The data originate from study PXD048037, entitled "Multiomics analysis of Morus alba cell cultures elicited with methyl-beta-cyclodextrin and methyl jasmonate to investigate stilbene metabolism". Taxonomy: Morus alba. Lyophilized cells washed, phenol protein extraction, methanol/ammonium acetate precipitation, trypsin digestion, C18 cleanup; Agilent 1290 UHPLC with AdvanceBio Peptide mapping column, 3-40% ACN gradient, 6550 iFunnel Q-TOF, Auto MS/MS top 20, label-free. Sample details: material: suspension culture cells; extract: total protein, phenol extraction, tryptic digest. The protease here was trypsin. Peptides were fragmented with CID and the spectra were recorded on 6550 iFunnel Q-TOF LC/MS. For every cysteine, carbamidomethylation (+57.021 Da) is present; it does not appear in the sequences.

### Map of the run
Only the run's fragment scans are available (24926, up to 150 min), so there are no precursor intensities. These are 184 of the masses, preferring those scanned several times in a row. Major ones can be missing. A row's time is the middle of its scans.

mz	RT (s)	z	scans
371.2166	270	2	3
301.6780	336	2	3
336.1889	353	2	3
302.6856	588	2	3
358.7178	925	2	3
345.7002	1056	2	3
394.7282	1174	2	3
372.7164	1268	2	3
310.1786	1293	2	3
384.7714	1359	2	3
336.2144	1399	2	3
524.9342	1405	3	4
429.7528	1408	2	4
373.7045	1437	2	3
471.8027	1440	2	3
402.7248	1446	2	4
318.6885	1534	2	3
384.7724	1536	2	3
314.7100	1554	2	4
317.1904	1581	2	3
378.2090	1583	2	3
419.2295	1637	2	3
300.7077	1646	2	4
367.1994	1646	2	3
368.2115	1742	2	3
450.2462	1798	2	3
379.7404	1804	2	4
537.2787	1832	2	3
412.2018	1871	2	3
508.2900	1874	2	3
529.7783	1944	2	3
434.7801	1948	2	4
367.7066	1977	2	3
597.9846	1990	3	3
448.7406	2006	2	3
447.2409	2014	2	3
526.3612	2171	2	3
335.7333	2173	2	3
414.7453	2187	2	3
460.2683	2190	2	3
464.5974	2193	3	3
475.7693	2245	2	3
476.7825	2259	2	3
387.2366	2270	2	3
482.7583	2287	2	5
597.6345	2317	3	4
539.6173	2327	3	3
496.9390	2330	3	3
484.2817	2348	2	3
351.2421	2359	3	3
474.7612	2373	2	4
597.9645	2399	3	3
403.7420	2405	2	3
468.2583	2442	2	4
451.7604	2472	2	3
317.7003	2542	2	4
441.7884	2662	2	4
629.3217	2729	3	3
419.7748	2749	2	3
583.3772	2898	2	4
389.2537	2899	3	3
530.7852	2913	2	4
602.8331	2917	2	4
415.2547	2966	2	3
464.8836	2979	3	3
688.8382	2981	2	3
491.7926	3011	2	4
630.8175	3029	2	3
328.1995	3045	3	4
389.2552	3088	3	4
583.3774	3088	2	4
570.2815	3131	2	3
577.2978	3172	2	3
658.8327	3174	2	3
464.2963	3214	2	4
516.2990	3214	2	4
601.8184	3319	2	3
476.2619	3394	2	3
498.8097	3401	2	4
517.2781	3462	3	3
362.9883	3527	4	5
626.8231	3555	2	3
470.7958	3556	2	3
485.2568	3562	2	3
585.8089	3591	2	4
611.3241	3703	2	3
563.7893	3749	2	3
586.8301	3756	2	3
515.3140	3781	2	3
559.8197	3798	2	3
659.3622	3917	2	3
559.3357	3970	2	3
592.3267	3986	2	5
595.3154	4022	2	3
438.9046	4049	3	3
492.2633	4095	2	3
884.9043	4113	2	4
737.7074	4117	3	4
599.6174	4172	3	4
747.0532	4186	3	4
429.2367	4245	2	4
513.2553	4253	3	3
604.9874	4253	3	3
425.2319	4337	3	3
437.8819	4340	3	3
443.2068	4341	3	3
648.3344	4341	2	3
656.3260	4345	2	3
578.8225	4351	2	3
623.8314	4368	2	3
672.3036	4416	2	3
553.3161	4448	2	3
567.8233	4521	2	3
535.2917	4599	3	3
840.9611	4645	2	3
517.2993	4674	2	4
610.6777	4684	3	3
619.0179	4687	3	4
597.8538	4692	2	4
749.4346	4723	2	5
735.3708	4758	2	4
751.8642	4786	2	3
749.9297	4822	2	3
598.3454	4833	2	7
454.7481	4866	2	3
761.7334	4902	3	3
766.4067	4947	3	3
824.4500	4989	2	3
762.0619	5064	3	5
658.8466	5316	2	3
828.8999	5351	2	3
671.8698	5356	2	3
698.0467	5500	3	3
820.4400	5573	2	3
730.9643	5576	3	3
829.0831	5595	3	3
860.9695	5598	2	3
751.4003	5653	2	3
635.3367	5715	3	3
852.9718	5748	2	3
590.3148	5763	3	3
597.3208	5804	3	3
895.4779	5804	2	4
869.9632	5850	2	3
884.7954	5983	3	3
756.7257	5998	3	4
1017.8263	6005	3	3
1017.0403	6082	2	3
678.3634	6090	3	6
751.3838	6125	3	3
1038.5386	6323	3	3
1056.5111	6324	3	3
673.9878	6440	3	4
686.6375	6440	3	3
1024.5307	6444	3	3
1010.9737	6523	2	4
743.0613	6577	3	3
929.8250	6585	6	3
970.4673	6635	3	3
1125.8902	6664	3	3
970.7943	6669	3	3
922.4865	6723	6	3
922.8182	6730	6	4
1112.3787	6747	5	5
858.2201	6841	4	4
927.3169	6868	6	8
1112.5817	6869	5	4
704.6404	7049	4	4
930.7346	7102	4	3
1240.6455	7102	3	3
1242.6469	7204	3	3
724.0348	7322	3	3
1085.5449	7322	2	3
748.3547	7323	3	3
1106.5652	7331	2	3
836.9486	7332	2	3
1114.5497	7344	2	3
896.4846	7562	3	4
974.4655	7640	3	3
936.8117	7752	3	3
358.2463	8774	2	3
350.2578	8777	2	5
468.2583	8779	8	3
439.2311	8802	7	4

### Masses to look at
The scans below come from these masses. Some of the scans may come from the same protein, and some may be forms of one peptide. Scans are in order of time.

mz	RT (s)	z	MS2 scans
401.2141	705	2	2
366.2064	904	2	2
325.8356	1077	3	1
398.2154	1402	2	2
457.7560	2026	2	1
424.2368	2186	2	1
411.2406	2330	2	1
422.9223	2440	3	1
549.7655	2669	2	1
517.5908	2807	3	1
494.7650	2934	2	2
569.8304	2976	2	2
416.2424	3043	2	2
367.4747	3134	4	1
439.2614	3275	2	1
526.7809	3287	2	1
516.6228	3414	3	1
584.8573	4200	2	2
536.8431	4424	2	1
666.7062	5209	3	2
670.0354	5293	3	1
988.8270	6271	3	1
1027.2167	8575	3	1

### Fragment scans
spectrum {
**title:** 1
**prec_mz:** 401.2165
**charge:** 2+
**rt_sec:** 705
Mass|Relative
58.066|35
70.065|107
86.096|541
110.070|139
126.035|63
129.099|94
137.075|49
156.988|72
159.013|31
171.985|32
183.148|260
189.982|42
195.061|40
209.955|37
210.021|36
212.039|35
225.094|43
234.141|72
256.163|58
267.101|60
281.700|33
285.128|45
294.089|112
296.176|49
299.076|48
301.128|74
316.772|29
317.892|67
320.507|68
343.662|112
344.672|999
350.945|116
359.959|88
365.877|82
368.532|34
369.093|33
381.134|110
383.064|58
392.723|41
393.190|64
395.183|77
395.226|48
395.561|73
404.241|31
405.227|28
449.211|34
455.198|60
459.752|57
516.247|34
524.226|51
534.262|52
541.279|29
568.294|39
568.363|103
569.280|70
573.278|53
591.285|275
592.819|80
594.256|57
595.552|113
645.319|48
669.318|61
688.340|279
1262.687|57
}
Proposed peptide: LPGYHSK, 95%
Annotation:
* 344.672 = y6^2
* 86.096 = imm. L/I
* 688.340 = y6
* 591.285 = y5
* 183.148 = a2
* 110.070 = imm. H
* 70.065 = imm. P
* 301.128 = YH internal
* 234.141 = y2
* 455.198 = PGYH internal
* 573.278 = y5-18
* 534.262 = y4
* 568.294 = b5
* 516.247 = y4-18

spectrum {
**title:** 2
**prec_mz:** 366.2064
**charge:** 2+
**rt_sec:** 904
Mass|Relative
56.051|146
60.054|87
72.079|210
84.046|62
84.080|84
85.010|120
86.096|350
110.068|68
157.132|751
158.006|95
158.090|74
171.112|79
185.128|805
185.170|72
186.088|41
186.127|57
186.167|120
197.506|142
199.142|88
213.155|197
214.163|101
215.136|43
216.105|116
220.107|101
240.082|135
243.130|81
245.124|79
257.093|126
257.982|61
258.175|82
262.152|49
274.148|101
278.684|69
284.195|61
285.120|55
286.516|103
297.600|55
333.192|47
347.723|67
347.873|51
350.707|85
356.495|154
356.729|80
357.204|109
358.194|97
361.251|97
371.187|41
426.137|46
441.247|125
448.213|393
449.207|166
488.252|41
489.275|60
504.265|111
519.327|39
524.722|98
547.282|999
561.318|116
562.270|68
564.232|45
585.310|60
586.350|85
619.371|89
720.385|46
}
Proposed peptide: ALVDASR, 55%; or none of these, 45%
Annotation:
* 547.282 = y5
* 185.128 = b2
* 157.132 = a2
* 448.213 = y4
* 86.096 = imm. L/I
* 72.079 = imm. V
* 357.204 = precursor-18^2
* 274.148 = y5^2
* 245.124 = y2-17
* 158.090 = y1-17
* 284.195 = b3
* 262.152 = y2
* 333.192 = y3

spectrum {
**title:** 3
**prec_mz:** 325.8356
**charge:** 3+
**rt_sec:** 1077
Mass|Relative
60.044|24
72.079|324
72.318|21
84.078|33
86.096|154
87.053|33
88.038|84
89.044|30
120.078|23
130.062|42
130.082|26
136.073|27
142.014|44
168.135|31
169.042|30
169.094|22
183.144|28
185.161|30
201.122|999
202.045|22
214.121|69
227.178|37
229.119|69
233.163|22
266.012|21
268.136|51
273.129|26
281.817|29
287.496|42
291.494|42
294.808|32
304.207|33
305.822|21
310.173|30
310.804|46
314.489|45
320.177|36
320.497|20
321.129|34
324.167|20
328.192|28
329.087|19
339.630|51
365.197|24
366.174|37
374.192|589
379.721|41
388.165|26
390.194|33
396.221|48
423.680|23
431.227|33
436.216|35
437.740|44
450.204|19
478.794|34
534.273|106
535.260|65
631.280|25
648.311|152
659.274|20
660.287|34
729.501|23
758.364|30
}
Proposed peptide: DIVNSHYK, 75%; or none of these, 25%
Annotation:
* 201.122 = a2
* 374.192 = y6^2
* 72.079 = imm. V
* 86.096 = imm. L/I
* 648.311 = y5
* 534.273 = y4
* 88.038 = a1
* 214.121 = VN internal
* 229.119 = b2
* 310.173 = y2
* 328.192 = b3
* 136.073 = imm. Y
* 388.165 = SHY internal
* 631.280 = y5-17
* 60.044 = imm. S

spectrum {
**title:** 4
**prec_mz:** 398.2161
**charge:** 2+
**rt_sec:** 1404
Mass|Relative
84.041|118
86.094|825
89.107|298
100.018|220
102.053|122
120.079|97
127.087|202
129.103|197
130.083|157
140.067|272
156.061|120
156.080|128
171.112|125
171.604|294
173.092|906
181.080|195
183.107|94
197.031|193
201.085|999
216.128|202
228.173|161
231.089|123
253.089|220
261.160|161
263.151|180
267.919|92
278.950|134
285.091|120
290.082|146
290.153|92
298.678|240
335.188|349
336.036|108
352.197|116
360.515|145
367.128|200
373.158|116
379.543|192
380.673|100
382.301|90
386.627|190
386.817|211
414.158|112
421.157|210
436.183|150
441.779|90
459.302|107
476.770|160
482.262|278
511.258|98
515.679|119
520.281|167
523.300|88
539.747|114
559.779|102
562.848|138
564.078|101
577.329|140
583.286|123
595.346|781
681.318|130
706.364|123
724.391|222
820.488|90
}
Proposed peptide: AEIFTSK, 90%
Annotation:
* 201.085 = b2
* 173.092 = a2
* 86.094 = imm. L/I
* 595.346 = y5
* 335.188 = y3
* 482.262 = y4
* 724.391 = y6
* 129.103 = y1-18
* 577.329 = y5-18
* 706.364 = y6-18
* 120.079 = imm. F

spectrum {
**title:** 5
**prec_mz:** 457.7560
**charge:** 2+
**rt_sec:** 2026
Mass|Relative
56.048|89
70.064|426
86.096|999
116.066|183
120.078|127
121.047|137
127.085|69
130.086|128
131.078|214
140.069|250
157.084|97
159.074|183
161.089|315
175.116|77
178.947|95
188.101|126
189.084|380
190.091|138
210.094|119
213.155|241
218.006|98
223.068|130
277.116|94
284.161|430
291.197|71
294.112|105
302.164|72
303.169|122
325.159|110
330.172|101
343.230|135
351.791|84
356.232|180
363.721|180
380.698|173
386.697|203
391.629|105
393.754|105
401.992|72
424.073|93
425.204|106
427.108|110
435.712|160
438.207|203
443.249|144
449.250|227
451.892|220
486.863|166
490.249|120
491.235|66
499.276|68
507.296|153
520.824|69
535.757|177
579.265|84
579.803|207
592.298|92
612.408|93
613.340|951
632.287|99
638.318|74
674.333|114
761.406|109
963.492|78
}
Proposed peptide: not identified

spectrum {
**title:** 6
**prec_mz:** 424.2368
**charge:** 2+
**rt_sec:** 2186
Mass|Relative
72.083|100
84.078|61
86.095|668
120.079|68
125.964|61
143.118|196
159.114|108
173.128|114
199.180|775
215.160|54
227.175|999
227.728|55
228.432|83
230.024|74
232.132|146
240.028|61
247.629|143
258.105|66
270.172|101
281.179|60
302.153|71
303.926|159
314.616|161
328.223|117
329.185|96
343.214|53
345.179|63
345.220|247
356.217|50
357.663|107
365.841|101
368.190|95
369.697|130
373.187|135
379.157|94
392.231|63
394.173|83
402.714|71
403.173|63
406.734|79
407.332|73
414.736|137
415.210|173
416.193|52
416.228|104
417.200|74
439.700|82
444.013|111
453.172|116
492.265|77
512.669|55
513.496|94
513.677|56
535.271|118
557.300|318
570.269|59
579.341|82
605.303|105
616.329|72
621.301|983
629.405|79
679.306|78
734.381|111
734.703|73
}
Proposed peptide: LLEM(ox)IGR, 95%
Annotation:
* 227.175 = b2
* 621.301 = y5
* 199.180 = a2
* 86.095 = imm. L/I
* 557.300 = y5-64
* 345.220 = y3
* 328.223 = a3
* 734.381 = y6
* 492.265 = y4
* 616.329 = b5
* 302.153 = y5-18^2
* 356.217 = b3

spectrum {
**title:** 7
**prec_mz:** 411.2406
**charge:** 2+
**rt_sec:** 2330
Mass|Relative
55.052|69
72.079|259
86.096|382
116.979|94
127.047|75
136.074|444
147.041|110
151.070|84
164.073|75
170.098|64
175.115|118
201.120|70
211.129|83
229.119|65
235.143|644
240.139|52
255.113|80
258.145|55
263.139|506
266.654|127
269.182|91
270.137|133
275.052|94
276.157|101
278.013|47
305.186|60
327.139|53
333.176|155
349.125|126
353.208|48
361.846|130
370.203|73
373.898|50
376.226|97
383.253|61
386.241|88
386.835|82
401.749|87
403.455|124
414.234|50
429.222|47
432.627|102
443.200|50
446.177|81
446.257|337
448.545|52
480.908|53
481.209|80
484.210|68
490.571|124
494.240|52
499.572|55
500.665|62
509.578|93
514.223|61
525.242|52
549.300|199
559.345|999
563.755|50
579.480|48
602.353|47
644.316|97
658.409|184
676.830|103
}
Proposed peptide: YVILGEK, 95%
Annotation:
* 559.345 = y5
* 235.143 = a2
* 263.139 = b2
* 136.074 = imm. Y
* 86.096 = imm. L/I
* 446.257 = y4
* 72.079 = imm. V
* 658.409 = y6
* 333.176 = y3
* 276.157 = y2
* 376.226 = b3
* 258.145 = y2-18

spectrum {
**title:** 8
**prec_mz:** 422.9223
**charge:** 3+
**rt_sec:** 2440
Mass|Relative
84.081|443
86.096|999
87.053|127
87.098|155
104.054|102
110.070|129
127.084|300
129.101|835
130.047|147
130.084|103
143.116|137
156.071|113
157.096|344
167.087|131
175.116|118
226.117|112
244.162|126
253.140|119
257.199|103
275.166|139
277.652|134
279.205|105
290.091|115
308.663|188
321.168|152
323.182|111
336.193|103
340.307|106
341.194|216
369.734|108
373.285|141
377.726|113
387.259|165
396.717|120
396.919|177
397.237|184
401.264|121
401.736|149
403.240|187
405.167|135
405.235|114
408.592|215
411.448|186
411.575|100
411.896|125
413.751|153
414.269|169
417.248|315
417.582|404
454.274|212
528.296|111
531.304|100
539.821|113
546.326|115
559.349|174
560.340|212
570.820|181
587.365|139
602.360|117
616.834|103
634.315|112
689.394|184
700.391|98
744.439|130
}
Proposed peptide: KGLTEK(carb)ILGHK, 35%; or none of these, 65%
Annotation:
* 86.096 = imm. L/I
* 129.101 = y1-18
* 84.081 = imm. K-17
* 417.582 = precursor-17^3 iso1
* 417.248 = precursor-17^3
* 341.194 = y3
* 454.274 = y4
* 110.070 = imm. H
* 323.182 = y3-18
* 369.734 = y6^2
* 130.084 = y1-17
* 700.391 = b6

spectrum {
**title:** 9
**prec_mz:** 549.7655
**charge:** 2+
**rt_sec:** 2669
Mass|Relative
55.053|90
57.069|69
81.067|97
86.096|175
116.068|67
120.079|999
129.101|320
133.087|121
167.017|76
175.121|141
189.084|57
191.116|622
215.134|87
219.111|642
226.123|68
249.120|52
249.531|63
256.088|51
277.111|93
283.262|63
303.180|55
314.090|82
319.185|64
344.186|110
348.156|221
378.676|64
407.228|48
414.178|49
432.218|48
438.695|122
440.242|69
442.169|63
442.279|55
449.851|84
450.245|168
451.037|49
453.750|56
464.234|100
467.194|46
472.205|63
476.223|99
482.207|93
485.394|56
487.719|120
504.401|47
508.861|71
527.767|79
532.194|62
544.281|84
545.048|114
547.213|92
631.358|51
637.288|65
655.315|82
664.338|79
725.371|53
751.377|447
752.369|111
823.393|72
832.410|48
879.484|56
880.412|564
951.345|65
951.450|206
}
Proposed peptide: FAESDVFQR, 99%
Annotation:
* 120.079 = imm. F
* 219.111 = b2
* 191.116 = a2
* 880.412 = y7
* 751.377 = y6
* 348.156 = b3
* 951.450 = y8
* 450.245 = y3
* 175.121 = y1
* 476.223 = y8^2
* 664.338 = y5
* 532.194 = b5-18
* 303.180 = y2

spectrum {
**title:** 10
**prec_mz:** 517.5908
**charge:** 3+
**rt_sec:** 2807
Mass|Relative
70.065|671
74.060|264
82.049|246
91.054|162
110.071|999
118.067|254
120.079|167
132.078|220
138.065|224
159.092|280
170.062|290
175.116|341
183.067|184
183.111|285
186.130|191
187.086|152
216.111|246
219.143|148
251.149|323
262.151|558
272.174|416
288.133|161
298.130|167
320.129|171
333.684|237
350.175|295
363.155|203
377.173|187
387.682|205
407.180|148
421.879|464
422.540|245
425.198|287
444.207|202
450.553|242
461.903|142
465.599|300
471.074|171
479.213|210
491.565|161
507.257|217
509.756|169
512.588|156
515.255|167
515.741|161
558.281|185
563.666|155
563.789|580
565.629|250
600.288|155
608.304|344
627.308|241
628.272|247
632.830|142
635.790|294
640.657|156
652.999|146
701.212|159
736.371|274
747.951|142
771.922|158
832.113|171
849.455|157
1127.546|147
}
Proposed peptide: WTHPPFSAHLDSR, 99%
Annotation:
* 110.071 = imm. H
* 70.065 = imm. P
* 563.789 = y10^2
* 262.151 = y2
* 421.879 = y11^3
* 175.116 = y1
* 425.198 = b3
* 159.092 = imm. W
* 74.060 = imm. T
* 377.173 = y3
* 120.079 = imm. F
* 515.255 = y9^2
* 288.133 = b2
* 407.180 = b3-18

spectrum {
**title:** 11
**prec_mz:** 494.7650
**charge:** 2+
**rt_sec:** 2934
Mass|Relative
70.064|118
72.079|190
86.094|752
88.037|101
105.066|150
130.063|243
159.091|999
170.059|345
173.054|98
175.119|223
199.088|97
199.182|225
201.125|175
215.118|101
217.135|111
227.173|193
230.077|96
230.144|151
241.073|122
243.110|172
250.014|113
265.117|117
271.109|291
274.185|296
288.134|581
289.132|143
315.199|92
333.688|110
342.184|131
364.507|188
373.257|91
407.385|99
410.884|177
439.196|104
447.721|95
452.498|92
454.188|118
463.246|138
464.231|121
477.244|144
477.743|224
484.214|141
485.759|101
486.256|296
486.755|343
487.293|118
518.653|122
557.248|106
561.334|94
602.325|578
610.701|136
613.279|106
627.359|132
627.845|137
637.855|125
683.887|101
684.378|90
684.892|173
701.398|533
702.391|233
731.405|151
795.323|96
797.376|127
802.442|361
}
Proposed peptide: WTVDNVVR, 99%
Annotation:
* 159.091 = imm. W
* 288.134 = b2
* 602.325 = y5
* 701.398 = y6
* 802.442 = y7
* 486.755 = precursor-17^2 iso1
* 486.256 = precursor-17^2
* 274.185 = y2
* 175.119 = y1
* 72.079 = imm. V
* 484.214 = b4-18
* 797.376 = b7-17
* 487.293 = y4
* 485.759 = precursor-18^2
* 373.257 = y3

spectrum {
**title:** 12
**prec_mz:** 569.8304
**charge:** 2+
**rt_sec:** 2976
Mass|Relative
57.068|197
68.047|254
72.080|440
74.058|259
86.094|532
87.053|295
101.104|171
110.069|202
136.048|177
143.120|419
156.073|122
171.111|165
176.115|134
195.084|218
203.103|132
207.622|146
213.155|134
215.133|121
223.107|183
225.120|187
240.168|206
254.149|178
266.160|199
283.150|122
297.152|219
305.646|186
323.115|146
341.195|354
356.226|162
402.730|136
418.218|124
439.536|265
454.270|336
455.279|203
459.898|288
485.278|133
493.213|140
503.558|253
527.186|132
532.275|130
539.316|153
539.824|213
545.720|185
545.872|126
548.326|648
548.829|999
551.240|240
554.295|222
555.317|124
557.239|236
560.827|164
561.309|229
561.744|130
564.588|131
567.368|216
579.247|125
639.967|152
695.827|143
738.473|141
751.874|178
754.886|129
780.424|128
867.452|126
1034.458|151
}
Proposed peptide: GLTEK(carb)ILGHK, 40%; or none of these, 60%
Annotation:
* 86.094 = imm. L/I
* 143.120 = a2
* 341.195 = y3
* 454.270 = y4
* 561.309 = precursor-17^2
* 554.295 = b5-18
* 567.368 = y5
* 110.069 = imm. H
* 254.149 = b3-18
* 171.111 = b2
* 560.827 = precursor-18^2
* 738.473 = y6

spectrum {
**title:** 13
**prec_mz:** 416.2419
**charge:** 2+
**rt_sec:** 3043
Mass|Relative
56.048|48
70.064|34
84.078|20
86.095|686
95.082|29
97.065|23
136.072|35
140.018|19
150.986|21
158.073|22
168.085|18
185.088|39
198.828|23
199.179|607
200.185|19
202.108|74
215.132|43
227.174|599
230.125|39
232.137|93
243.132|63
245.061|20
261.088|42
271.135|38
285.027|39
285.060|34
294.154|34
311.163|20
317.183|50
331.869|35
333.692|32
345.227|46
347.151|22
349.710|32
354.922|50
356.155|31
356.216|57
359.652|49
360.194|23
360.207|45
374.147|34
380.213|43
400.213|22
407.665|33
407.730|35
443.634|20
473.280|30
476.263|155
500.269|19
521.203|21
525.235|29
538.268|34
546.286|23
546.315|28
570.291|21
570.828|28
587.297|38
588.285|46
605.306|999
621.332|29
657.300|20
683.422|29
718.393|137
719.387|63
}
Against scan 6, the neutral mass is about 15.99 Da lighter. Shared peaks include that scan's b2, b3 and y3. Shifted by that mass: that scan's y4 to 476.263, y5 to 605.306, y6 to 718.393.
Proposed peptide: LLEMIGR, 99%
Annotation:
* 605.306 = y5
* 86.095 = imm. L/I
* 199.179 = a2
* 227.174 = b2
* 476.263 = y4
* 718.393 = y6
* 232.137 = y2
* 243.132 = LE internal
* 356.216 = b3
* 588.285 = y5-17
* 345.227 = y3
* 261.088 = EM internal
* 230.125 = y4-17^2
* 587.297 = y5-18
* 407.730 = precursor-17^2
* 294.154 = y5-18^2
* 200.185 = a2 iso1

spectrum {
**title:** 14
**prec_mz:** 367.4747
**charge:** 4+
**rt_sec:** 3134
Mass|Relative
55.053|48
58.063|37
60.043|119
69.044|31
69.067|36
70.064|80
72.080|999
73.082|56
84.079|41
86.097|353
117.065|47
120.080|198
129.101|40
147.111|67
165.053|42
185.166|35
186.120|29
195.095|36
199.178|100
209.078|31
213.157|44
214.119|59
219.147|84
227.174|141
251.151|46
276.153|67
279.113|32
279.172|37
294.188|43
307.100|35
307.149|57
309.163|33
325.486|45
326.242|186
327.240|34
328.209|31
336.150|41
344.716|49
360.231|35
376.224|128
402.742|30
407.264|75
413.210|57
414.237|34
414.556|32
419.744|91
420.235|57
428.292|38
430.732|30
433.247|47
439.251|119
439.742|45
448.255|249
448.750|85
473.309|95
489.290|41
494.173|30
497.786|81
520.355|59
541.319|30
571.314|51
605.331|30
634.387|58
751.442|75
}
Proposed peptide: IIVFVGSPIKHEK, 99%
Annotation:
* 72.080 = imm. V
* 86.097 = imm. L/I
* 448.255 = y8^2
* 120.080 = imm. F
* 326.242 = b3
* 227.174 = b2
* 376.224 = y6^2
* 60.043 = imm. S
* 439.251 = y8-18^2
* 199.178 = a2
* 473.309 = b4
* 419.744 = y7^2
* 497.786 = y9^2
* 70.064 = imm. P
* 751.442 = y6
* 276.153 = y2
* 147.111 = y1
* 413.210 = y3
* 571.314 = y10^2
* 251.151 = y6^3
* 439.742 = y8-17^2
* 213.157 = IV internal
* 84.079 = imm. K-17
* 129.101 = y1-18
* 185.166 = IV-28 internal
* 414.237 = y11^3

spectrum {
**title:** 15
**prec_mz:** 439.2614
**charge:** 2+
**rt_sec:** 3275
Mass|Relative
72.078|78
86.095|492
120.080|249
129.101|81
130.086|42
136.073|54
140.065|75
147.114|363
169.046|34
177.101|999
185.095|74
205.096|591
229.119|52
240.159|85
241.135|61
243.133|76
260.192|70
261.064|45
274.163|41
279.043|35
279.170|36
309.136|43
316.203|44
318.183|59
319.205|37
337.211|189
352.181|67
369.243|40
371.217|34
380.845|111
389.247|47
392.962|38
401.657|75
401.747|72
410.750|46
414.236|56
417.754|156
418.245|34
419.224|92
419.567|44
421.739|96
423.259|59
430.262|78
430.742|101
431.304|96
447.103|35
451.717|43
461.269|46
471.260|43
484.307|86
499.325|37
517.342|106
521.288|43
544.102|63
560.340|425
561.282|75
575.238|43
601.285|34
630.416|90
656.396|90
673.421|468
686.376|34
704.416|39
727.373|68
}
Proposed peptide: GFLEK(carb)IK, 90%
Annotation:
* 177.101 = a2
* 205.096 = b2
* 86.095 = imm. L/I
* 673.421 = y5
* 560.340 = y4
* 147.114 = y1
* 120.080 = imm. F
* 337.211 = y5^2
* 430.742 = precursor-17^2
* 431.304 = y3
* 656.396 = y5-17
* 129.101 = y1-18
* 430.262 = precursor-18^2
* 243.133 = LE internal
* 401.747 = y6-18^2
* 260.192 = y2
* 318.183 = b3
* 414.236 = LEK(carb) internal
* 410.750 = y6^2
* 130.086 = y1-17

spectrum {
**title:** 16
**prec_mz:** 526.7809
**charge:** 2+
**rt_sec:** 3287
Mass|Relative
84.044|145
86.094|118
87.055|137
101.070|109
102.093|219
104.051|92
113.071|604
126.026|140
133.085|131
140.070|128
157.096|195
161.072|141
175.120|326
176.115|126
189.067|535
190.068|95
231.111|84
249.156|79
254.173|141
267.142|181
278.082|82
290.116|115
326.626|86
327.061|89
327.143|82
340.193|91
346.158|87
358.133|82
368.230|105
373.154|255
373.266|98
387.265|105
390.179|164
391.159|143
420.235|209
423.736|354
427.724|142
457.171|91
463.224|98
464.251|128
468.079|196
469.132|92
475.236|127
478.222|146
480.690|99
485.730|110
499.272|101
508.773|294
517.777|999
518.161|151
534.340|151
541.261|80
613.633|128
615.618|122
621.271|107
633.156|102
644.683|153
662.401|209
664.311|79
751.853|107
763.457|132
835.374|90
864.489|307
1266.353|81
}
Proposed peptide: GMTTQFLVR, 99%
Annotation:
* 517.777 = precursor-18^2
* 189.067 = b2
* 175.120 = y1
* 864.489 = y7
* 373.154 = b4-18
* 662.401 = y5
* 534.340 = y4
* 84.044 = imm. Q-17
* 391.159 = b4
* 161.072 = a2
* 763.457 = y6
* 86.094 = imm. L/I
* 290.116 = b3
* 101.070 = imm. Q
* 387.265 = y3
* 104.051 = imm. M

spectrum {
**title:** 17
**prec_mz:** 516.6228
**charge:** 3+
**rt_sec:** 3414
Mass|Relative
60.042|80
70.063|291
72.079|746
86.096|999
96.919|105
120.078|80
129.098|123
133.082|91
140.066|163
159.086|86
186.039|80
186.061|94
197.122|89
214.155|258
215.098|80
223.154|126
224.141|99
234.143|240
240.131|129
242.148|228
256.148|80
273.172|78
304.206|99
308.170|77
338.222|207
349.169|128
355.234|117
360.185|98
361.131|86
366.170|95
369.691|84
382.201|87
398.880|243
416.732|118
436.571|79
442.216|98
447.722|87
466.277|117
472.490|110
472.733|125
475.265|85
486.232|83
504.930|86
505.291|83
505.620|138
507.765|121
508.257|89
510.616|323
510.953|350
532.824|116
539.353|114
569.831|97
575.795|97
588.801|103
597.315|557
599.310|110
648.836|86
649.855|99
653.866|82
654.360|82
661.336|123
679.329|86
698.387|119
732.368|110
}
Proposed peptide: QLLPNGNIVLHDSK, 99%
Annotation:
* 86.096 = imm. L/I
* 72.079 = imm. V
* 597.315 = y11^2
* 510.953 = precursor-17^3
* 510.616 = precursor-18^3
* 70.063 = imm. P
* 214.155 = a2
* 234.143 = y2
* 242.148 = b2
* 349.169 = y3
* 698.387 = y6
* 355.234 = b3
* 599.310 = y5
* 588.801 = y11-17^2
* 224.141 = b2-18
* 486.232 = y4
* 653.866 = y12^2

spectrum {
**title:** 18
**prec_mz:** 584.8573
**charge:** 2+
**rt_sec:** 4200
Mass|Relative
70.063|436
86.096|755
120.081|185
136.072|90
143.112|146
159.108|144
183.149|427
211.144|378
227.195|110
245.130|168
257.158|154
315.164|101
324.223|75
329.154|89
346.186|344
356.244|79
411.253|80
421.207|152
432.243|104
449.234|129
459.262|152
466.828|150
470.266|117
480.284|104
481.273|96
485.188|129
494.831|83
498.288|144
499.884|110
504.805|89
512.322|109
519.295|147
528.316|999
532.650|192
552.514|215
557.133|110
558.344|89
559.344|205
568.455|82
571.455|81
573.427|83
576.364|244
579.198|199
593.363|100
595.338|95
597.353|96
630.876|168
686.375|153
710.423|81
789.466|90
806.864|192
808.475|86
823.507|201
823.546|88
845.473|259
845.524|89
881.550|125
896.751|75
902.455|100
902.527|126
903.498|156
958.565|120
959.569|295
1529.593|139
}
Proposed peptide: IPLSSLVIGNR, 99%
Annotation:
* 528.316 = y10^2
* 86.096 = imm. L/I
* 70.063 = imm. P
* 183.149 = a2
* 211.144 = b2
* 346.186 = y3
* 845.473 = y8
* 459.262 = y4
* 498.288 = b5
* 958.565 = y9
* 480.284 = b5-18
* 593.363 = b6-18
* 329.154 = y3-17
* 558.344 = y5
* 411.253 = b4
* 324.223 = b3

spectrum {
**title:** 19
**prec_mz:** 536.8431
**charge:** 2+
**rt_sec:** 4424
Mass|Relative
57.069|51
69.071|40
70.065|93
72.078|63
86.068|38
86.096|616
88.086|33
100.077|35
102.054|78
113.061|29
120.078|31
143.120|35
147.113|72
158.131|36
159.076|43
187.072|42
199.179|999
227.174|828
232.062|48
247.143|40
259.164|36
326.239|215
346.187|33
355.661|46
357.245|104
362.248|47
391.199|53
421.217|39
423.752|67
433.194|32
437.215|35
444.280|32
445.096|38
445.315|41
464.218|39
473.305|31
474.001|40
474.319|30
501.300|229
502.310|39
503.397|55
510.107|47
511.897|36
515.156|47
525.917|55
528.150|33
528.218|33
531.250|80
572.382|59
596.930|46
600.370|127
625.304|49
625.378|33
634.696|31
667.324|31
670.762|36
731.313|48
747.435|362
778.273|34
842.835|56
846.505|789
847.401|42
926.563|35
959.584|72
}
Relative to scan 14, the neutral mass is about 394.20 Da lighter. Shared peaks include scan 14's b2, b3, b4 and y1. Moved by the same mass: that scan's y6 to 357.245 (y3 here).
Proposed peptide: IIVFVGSPIK, 99%
Annotation:
* 199.179 = a2
* 227.174 = b2
* 846.505 = y8
* 86.096 = imm. L/I
* 747.435 = y7
* 501.300 = y5
* 326.239 = b3
* 600.370 = y6
* 357.245 = y3
* 70.065 = imm. P
* 959.584 = y9
* 147.113 = y1
* 423.752 = y8^2
* 72.078 = imm. V
* 572.382 = b5
* 445.315 = a4
* 247.143 = VF internal
* 926.563 = b9
* 444.280 = y4
* 473.305 = b4
* 120.078 = imm. F

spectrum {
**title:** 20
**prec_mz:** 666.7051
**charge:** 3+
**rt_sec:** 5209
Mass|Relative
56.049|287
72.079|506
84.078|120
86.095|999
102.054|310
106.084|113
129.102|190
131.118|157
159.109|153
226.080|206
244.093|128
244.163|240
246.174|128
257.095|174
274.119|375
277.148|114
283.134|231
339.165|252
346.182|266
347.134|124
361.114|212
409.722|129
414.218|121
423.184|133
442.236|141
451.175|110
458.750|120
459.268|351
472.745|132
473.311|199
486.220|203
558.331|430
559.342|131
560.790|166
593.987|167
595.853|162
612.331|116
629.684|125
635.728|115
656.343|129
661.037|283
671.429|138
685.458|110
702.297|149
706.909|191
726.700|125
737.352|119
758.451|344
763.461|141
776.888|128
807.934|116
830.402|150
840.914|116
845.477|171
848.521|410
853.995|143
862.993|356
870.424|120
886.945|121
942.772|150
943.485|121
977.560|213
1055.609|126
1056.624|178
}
Relative to scan 18, the neutral mass is about 829.39 Da heavier. Recurring here: that scan's y3, y4, y5 and y8.
Proposed peptide: ICEAIDKIPLSSLVIGNR, 99%
Annotation:
* 86.095 = imm. L/I
* 72.079 = imm. V
* 558.331 = y5
* 274.119 = b2
* 862.993 = y16^2
* 459.268 = y4
* 758.451 = y7
* 102.054 = imm. E
* 661.037 = precursor-17^3
* 346.182 = y3
* 361.114 = CEA internal
* 845.477 = y8
* 830.402 = b7
* 702.297 = b6
* 853.995 = y16-18^2
* 442.236 = y4-17
* 1055.609 = y10
* 943.485 = b8

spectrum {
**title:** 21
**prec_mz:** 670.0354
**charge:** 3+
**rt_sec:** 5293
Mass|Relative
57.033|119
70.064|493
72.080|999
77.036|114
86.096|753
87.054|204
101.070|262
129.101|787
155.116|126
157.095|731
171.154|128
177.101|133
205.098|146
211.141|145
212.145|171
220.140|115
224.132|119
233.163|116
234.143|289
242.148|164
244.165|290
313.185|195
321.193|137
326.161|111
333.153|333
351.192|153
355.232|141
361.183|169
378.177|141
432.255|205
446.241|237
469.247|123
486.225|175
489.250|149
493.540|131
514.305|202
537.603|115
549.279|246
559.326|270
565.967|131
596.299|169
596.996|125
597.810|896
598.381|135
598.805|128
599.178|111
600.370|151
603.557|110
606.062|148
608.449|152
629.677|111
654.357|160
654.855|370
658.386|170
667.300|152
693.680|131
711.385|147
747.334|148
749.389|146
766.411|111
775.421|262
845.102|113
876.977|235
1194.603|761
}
Proposed peptide: GVVGFQLLPN(deam)GNIVLHDSK, 70%; or GVVGFQLLPNGN(deam)IVLHDSK, 20%; or none of these, 10%
These differ only in where the modification sits.
Annotation, assuming the first:
* 72.080 = imm. V
* 597.810 = y11^2
* 129.101 = a2
* 1194.603 = y11
* 86.096 = imm. L/I
* 157.095 = b2
* 70.064 = imm. P
* 333.153 = GFQ internal
* 234.143 = y2
* 101.070 = imm. Q
* 549.279 = y10^2
* 876.977 = y16^2
* 87.054 = imm. N
* 313.185 = b4
* 486.225 = y4
* 596.299 = PN(deam)GNIV internal
* 242.148 = QL internal
* 654.357 = y12^2
* 205.098 = GF internal
* 211.141 = LP internal
* 355.232 = QLL internal
* 177.101 = GF-28 internal
* 766.411 = y14-17^2

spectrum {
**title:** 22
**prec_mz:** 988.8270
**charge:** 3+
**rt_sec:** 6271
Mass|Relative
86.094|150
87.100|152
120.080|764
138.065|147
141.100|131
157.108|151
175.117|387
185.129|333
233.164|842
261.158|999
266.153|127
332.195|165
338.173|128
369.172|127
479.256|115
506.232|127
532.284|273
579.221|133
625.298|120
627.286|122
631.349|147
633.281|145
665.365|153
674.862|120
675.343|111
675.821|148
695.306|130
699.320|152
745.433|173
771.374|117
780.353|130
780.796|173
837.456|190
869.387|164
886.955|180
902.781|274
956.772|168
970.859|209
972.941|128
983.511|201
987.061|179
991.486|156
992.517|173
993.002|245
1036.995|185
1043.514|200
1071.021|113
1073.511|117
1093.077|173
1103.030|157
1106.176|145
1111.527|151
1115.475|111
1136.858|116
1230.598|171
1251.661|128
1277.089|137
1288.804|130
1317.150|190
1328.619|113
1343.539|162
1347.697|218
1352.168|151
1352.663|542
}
Proposed peptide: unidentified

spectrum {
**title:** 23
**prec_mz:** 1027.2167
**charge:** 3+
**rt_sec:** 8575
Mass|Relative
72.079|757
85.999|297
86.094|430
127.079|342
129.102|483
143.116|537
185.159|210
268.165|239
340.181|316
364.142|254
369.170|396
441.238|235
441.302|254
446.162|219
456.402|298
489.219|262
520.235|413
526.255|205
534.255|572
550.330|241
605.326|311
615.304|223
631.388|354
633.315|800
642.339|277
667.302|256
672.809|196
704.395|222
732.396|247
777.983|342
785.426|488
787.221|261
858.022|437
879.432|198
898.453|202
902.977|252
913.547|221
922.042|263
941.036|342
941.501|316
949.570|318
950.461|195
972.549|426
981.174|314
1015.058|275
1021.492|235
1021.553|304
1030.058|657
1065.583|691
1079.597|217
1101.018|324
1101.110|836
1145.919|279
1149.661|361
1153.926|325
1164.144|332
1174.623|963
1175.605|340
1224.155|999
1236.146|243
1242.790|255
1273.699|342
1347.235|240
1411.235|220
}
Proposed peptide: GISEFVVM(ox)AADTEPLEILLHLPLLAEDK, 90%
Annotation:
* 1224.155 = y22^2
* 1174.623 = y21^2
* 1101.110 = y20^2
* 633.315 = b6
* 72.079 = imm. V
* 1065.583 = y19^2
* 1030.058 = y18^2
* 534.255 = b5
* 143.116 = a2
* 785.426 = y7
* 129.102 = y1-18
* 86.094 = imm. L/I
* 972.549 = y17^2
* 369.170 = b4-18
* 631.388 = y11^2
* 1273.699 = y23^2
* 941.501 = y25^3
* 605.326 = a6
* 1021.553 = precursor-17^3
* 922.042 = y16^2
* 732.396 = b7
* 1347.235 = y24^2
* 1021.492 = b10
* 615.304 = b6-18
* 704.395 = a7
* 879.432 = b8
* 950.461 = b9

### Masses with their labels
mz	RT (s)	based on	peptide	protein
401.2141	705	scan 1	LPGYHSK	Dehydrin ERD10 (W9RF95)
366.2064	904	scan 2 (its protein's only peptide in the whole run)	ALVDASR (uncertain)	TRM112-like protein (W9RVB7), if the peptide is right (rests on one peptide)
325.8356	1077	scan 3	DIVNSHYK (uncertain)	Glutamine synthetase (W9SNP7), if the peptide is right
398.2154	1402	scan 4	AEIFTSK	glutathione transferase (W9RF77)
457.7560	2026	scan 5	unassigned	-
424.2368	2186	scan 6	LLEM(ox)IGR	26S proteasome non-ATPase regulatory subunit 4 homolog (W9T0R3)
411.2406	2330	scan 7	YVILGEK	ATP synthase subunit gamma, mitochondrial (W9RZL6)
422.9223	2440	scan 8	KGLTEK(carb)ILGHK (only a guess)	Dehydrin ERD10 (W9RF95), if the peptide is right
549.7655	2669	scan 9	FAESDVFQR	Peptidase M20 dimerisation domain-containing protein (W9R3V0)
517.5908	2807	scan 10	WTHPPFSAHLDSR	Peptidase M20 dimerisation domain-containing protein (W9R3V0)
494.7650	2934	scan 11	WTVDNVVR	MaUSP1-like protein (A0A9E8MGS8)
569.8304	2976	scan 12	GLTEK(carb)ILGHK (only a guess)	Dehydrin ERD10 (W9RF95), if the peptide is right
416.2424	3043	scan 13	LLEMIGR	26S proteasome non-ATPase regulatory subunit 4 homolog (W9T0R3)
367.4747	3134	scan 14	IIVFVGSPIKHEK	26S proteasome non-ATPase regulatory subunit 4 homolog (W9T0R3)
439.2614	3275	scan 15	GFLEK(carb)IK	Dehydrin ERD10 (W9RF95)
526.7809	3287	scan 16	GMTTQFLVR	Probable quinone oxidoreductase (W9RQX7)
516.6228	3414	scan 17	QLLPNGNIVLHDSK	Epidermis-specific secreted glycoprotein EP1 (W9S9U6)
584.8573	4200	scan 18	IPLSSLVIGNR	MaUSP1-like protein (A0A9E8MGS8)
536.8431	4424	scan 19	IIVFVGSPIK	26S proteasome non-ATPase regulatory subunit 4 homolog (W9T0R3)
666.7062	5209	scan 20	ICEAIDKIPLSSLVIGNR	MaUSP1-like protein (A0A9E8MGS8)
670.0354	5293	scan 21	GVVGFQLLPN(deam)GNIVLHDSK (site uncertain)	Epidermis-specific secreted glycoprotein EP1 (W9S9U6)
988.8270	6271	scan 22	unassigned	-
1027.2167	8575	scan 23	GISEFVVM(ox)AADTEPLEILLHLPLLAEDK	NHP2-like protein 1 (W9QUF8)

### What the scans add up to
- Scans 1 and 15: 2 peptides of Dehydrin ERD10 (L484_011671, W9RF95, Morus notabilis). These scans cover residues 171-177 and 230-236 of its 252 residues. Scans 8 and 12 may belong here too.
- Scans 6, 13, 14 and 19: 3 peptides of 26S proteasome non-ATPase regulatory subunit 4 homolog (L484_026664, W9T0R3, Morus notabilis). These scans cover residues 110-122 and 124-130 of its 405 residues.
- Scans 9 and 10: 2 peptides of Peptidase M20 dimerisation domain-containing protein (L484_002939, W9R3V0, Morus notabilis). These scans cover residues 115-127 and 182-190 of its 469 residues.
- Scans 11, 18 and 20: 3 peptides of MaUSP1-like protein (A0A9E8MGS8, Morus alba). These scans cover residues 23-30 and 111-128 of its 166 residues.
- Scans 17 and 21: 2 peptides of Epidermis-specific secreted glycoprotein EP1 (L484_018658, W9S9U6, Morus notabilis). These scans cover residues 135-153 of its 431 residues.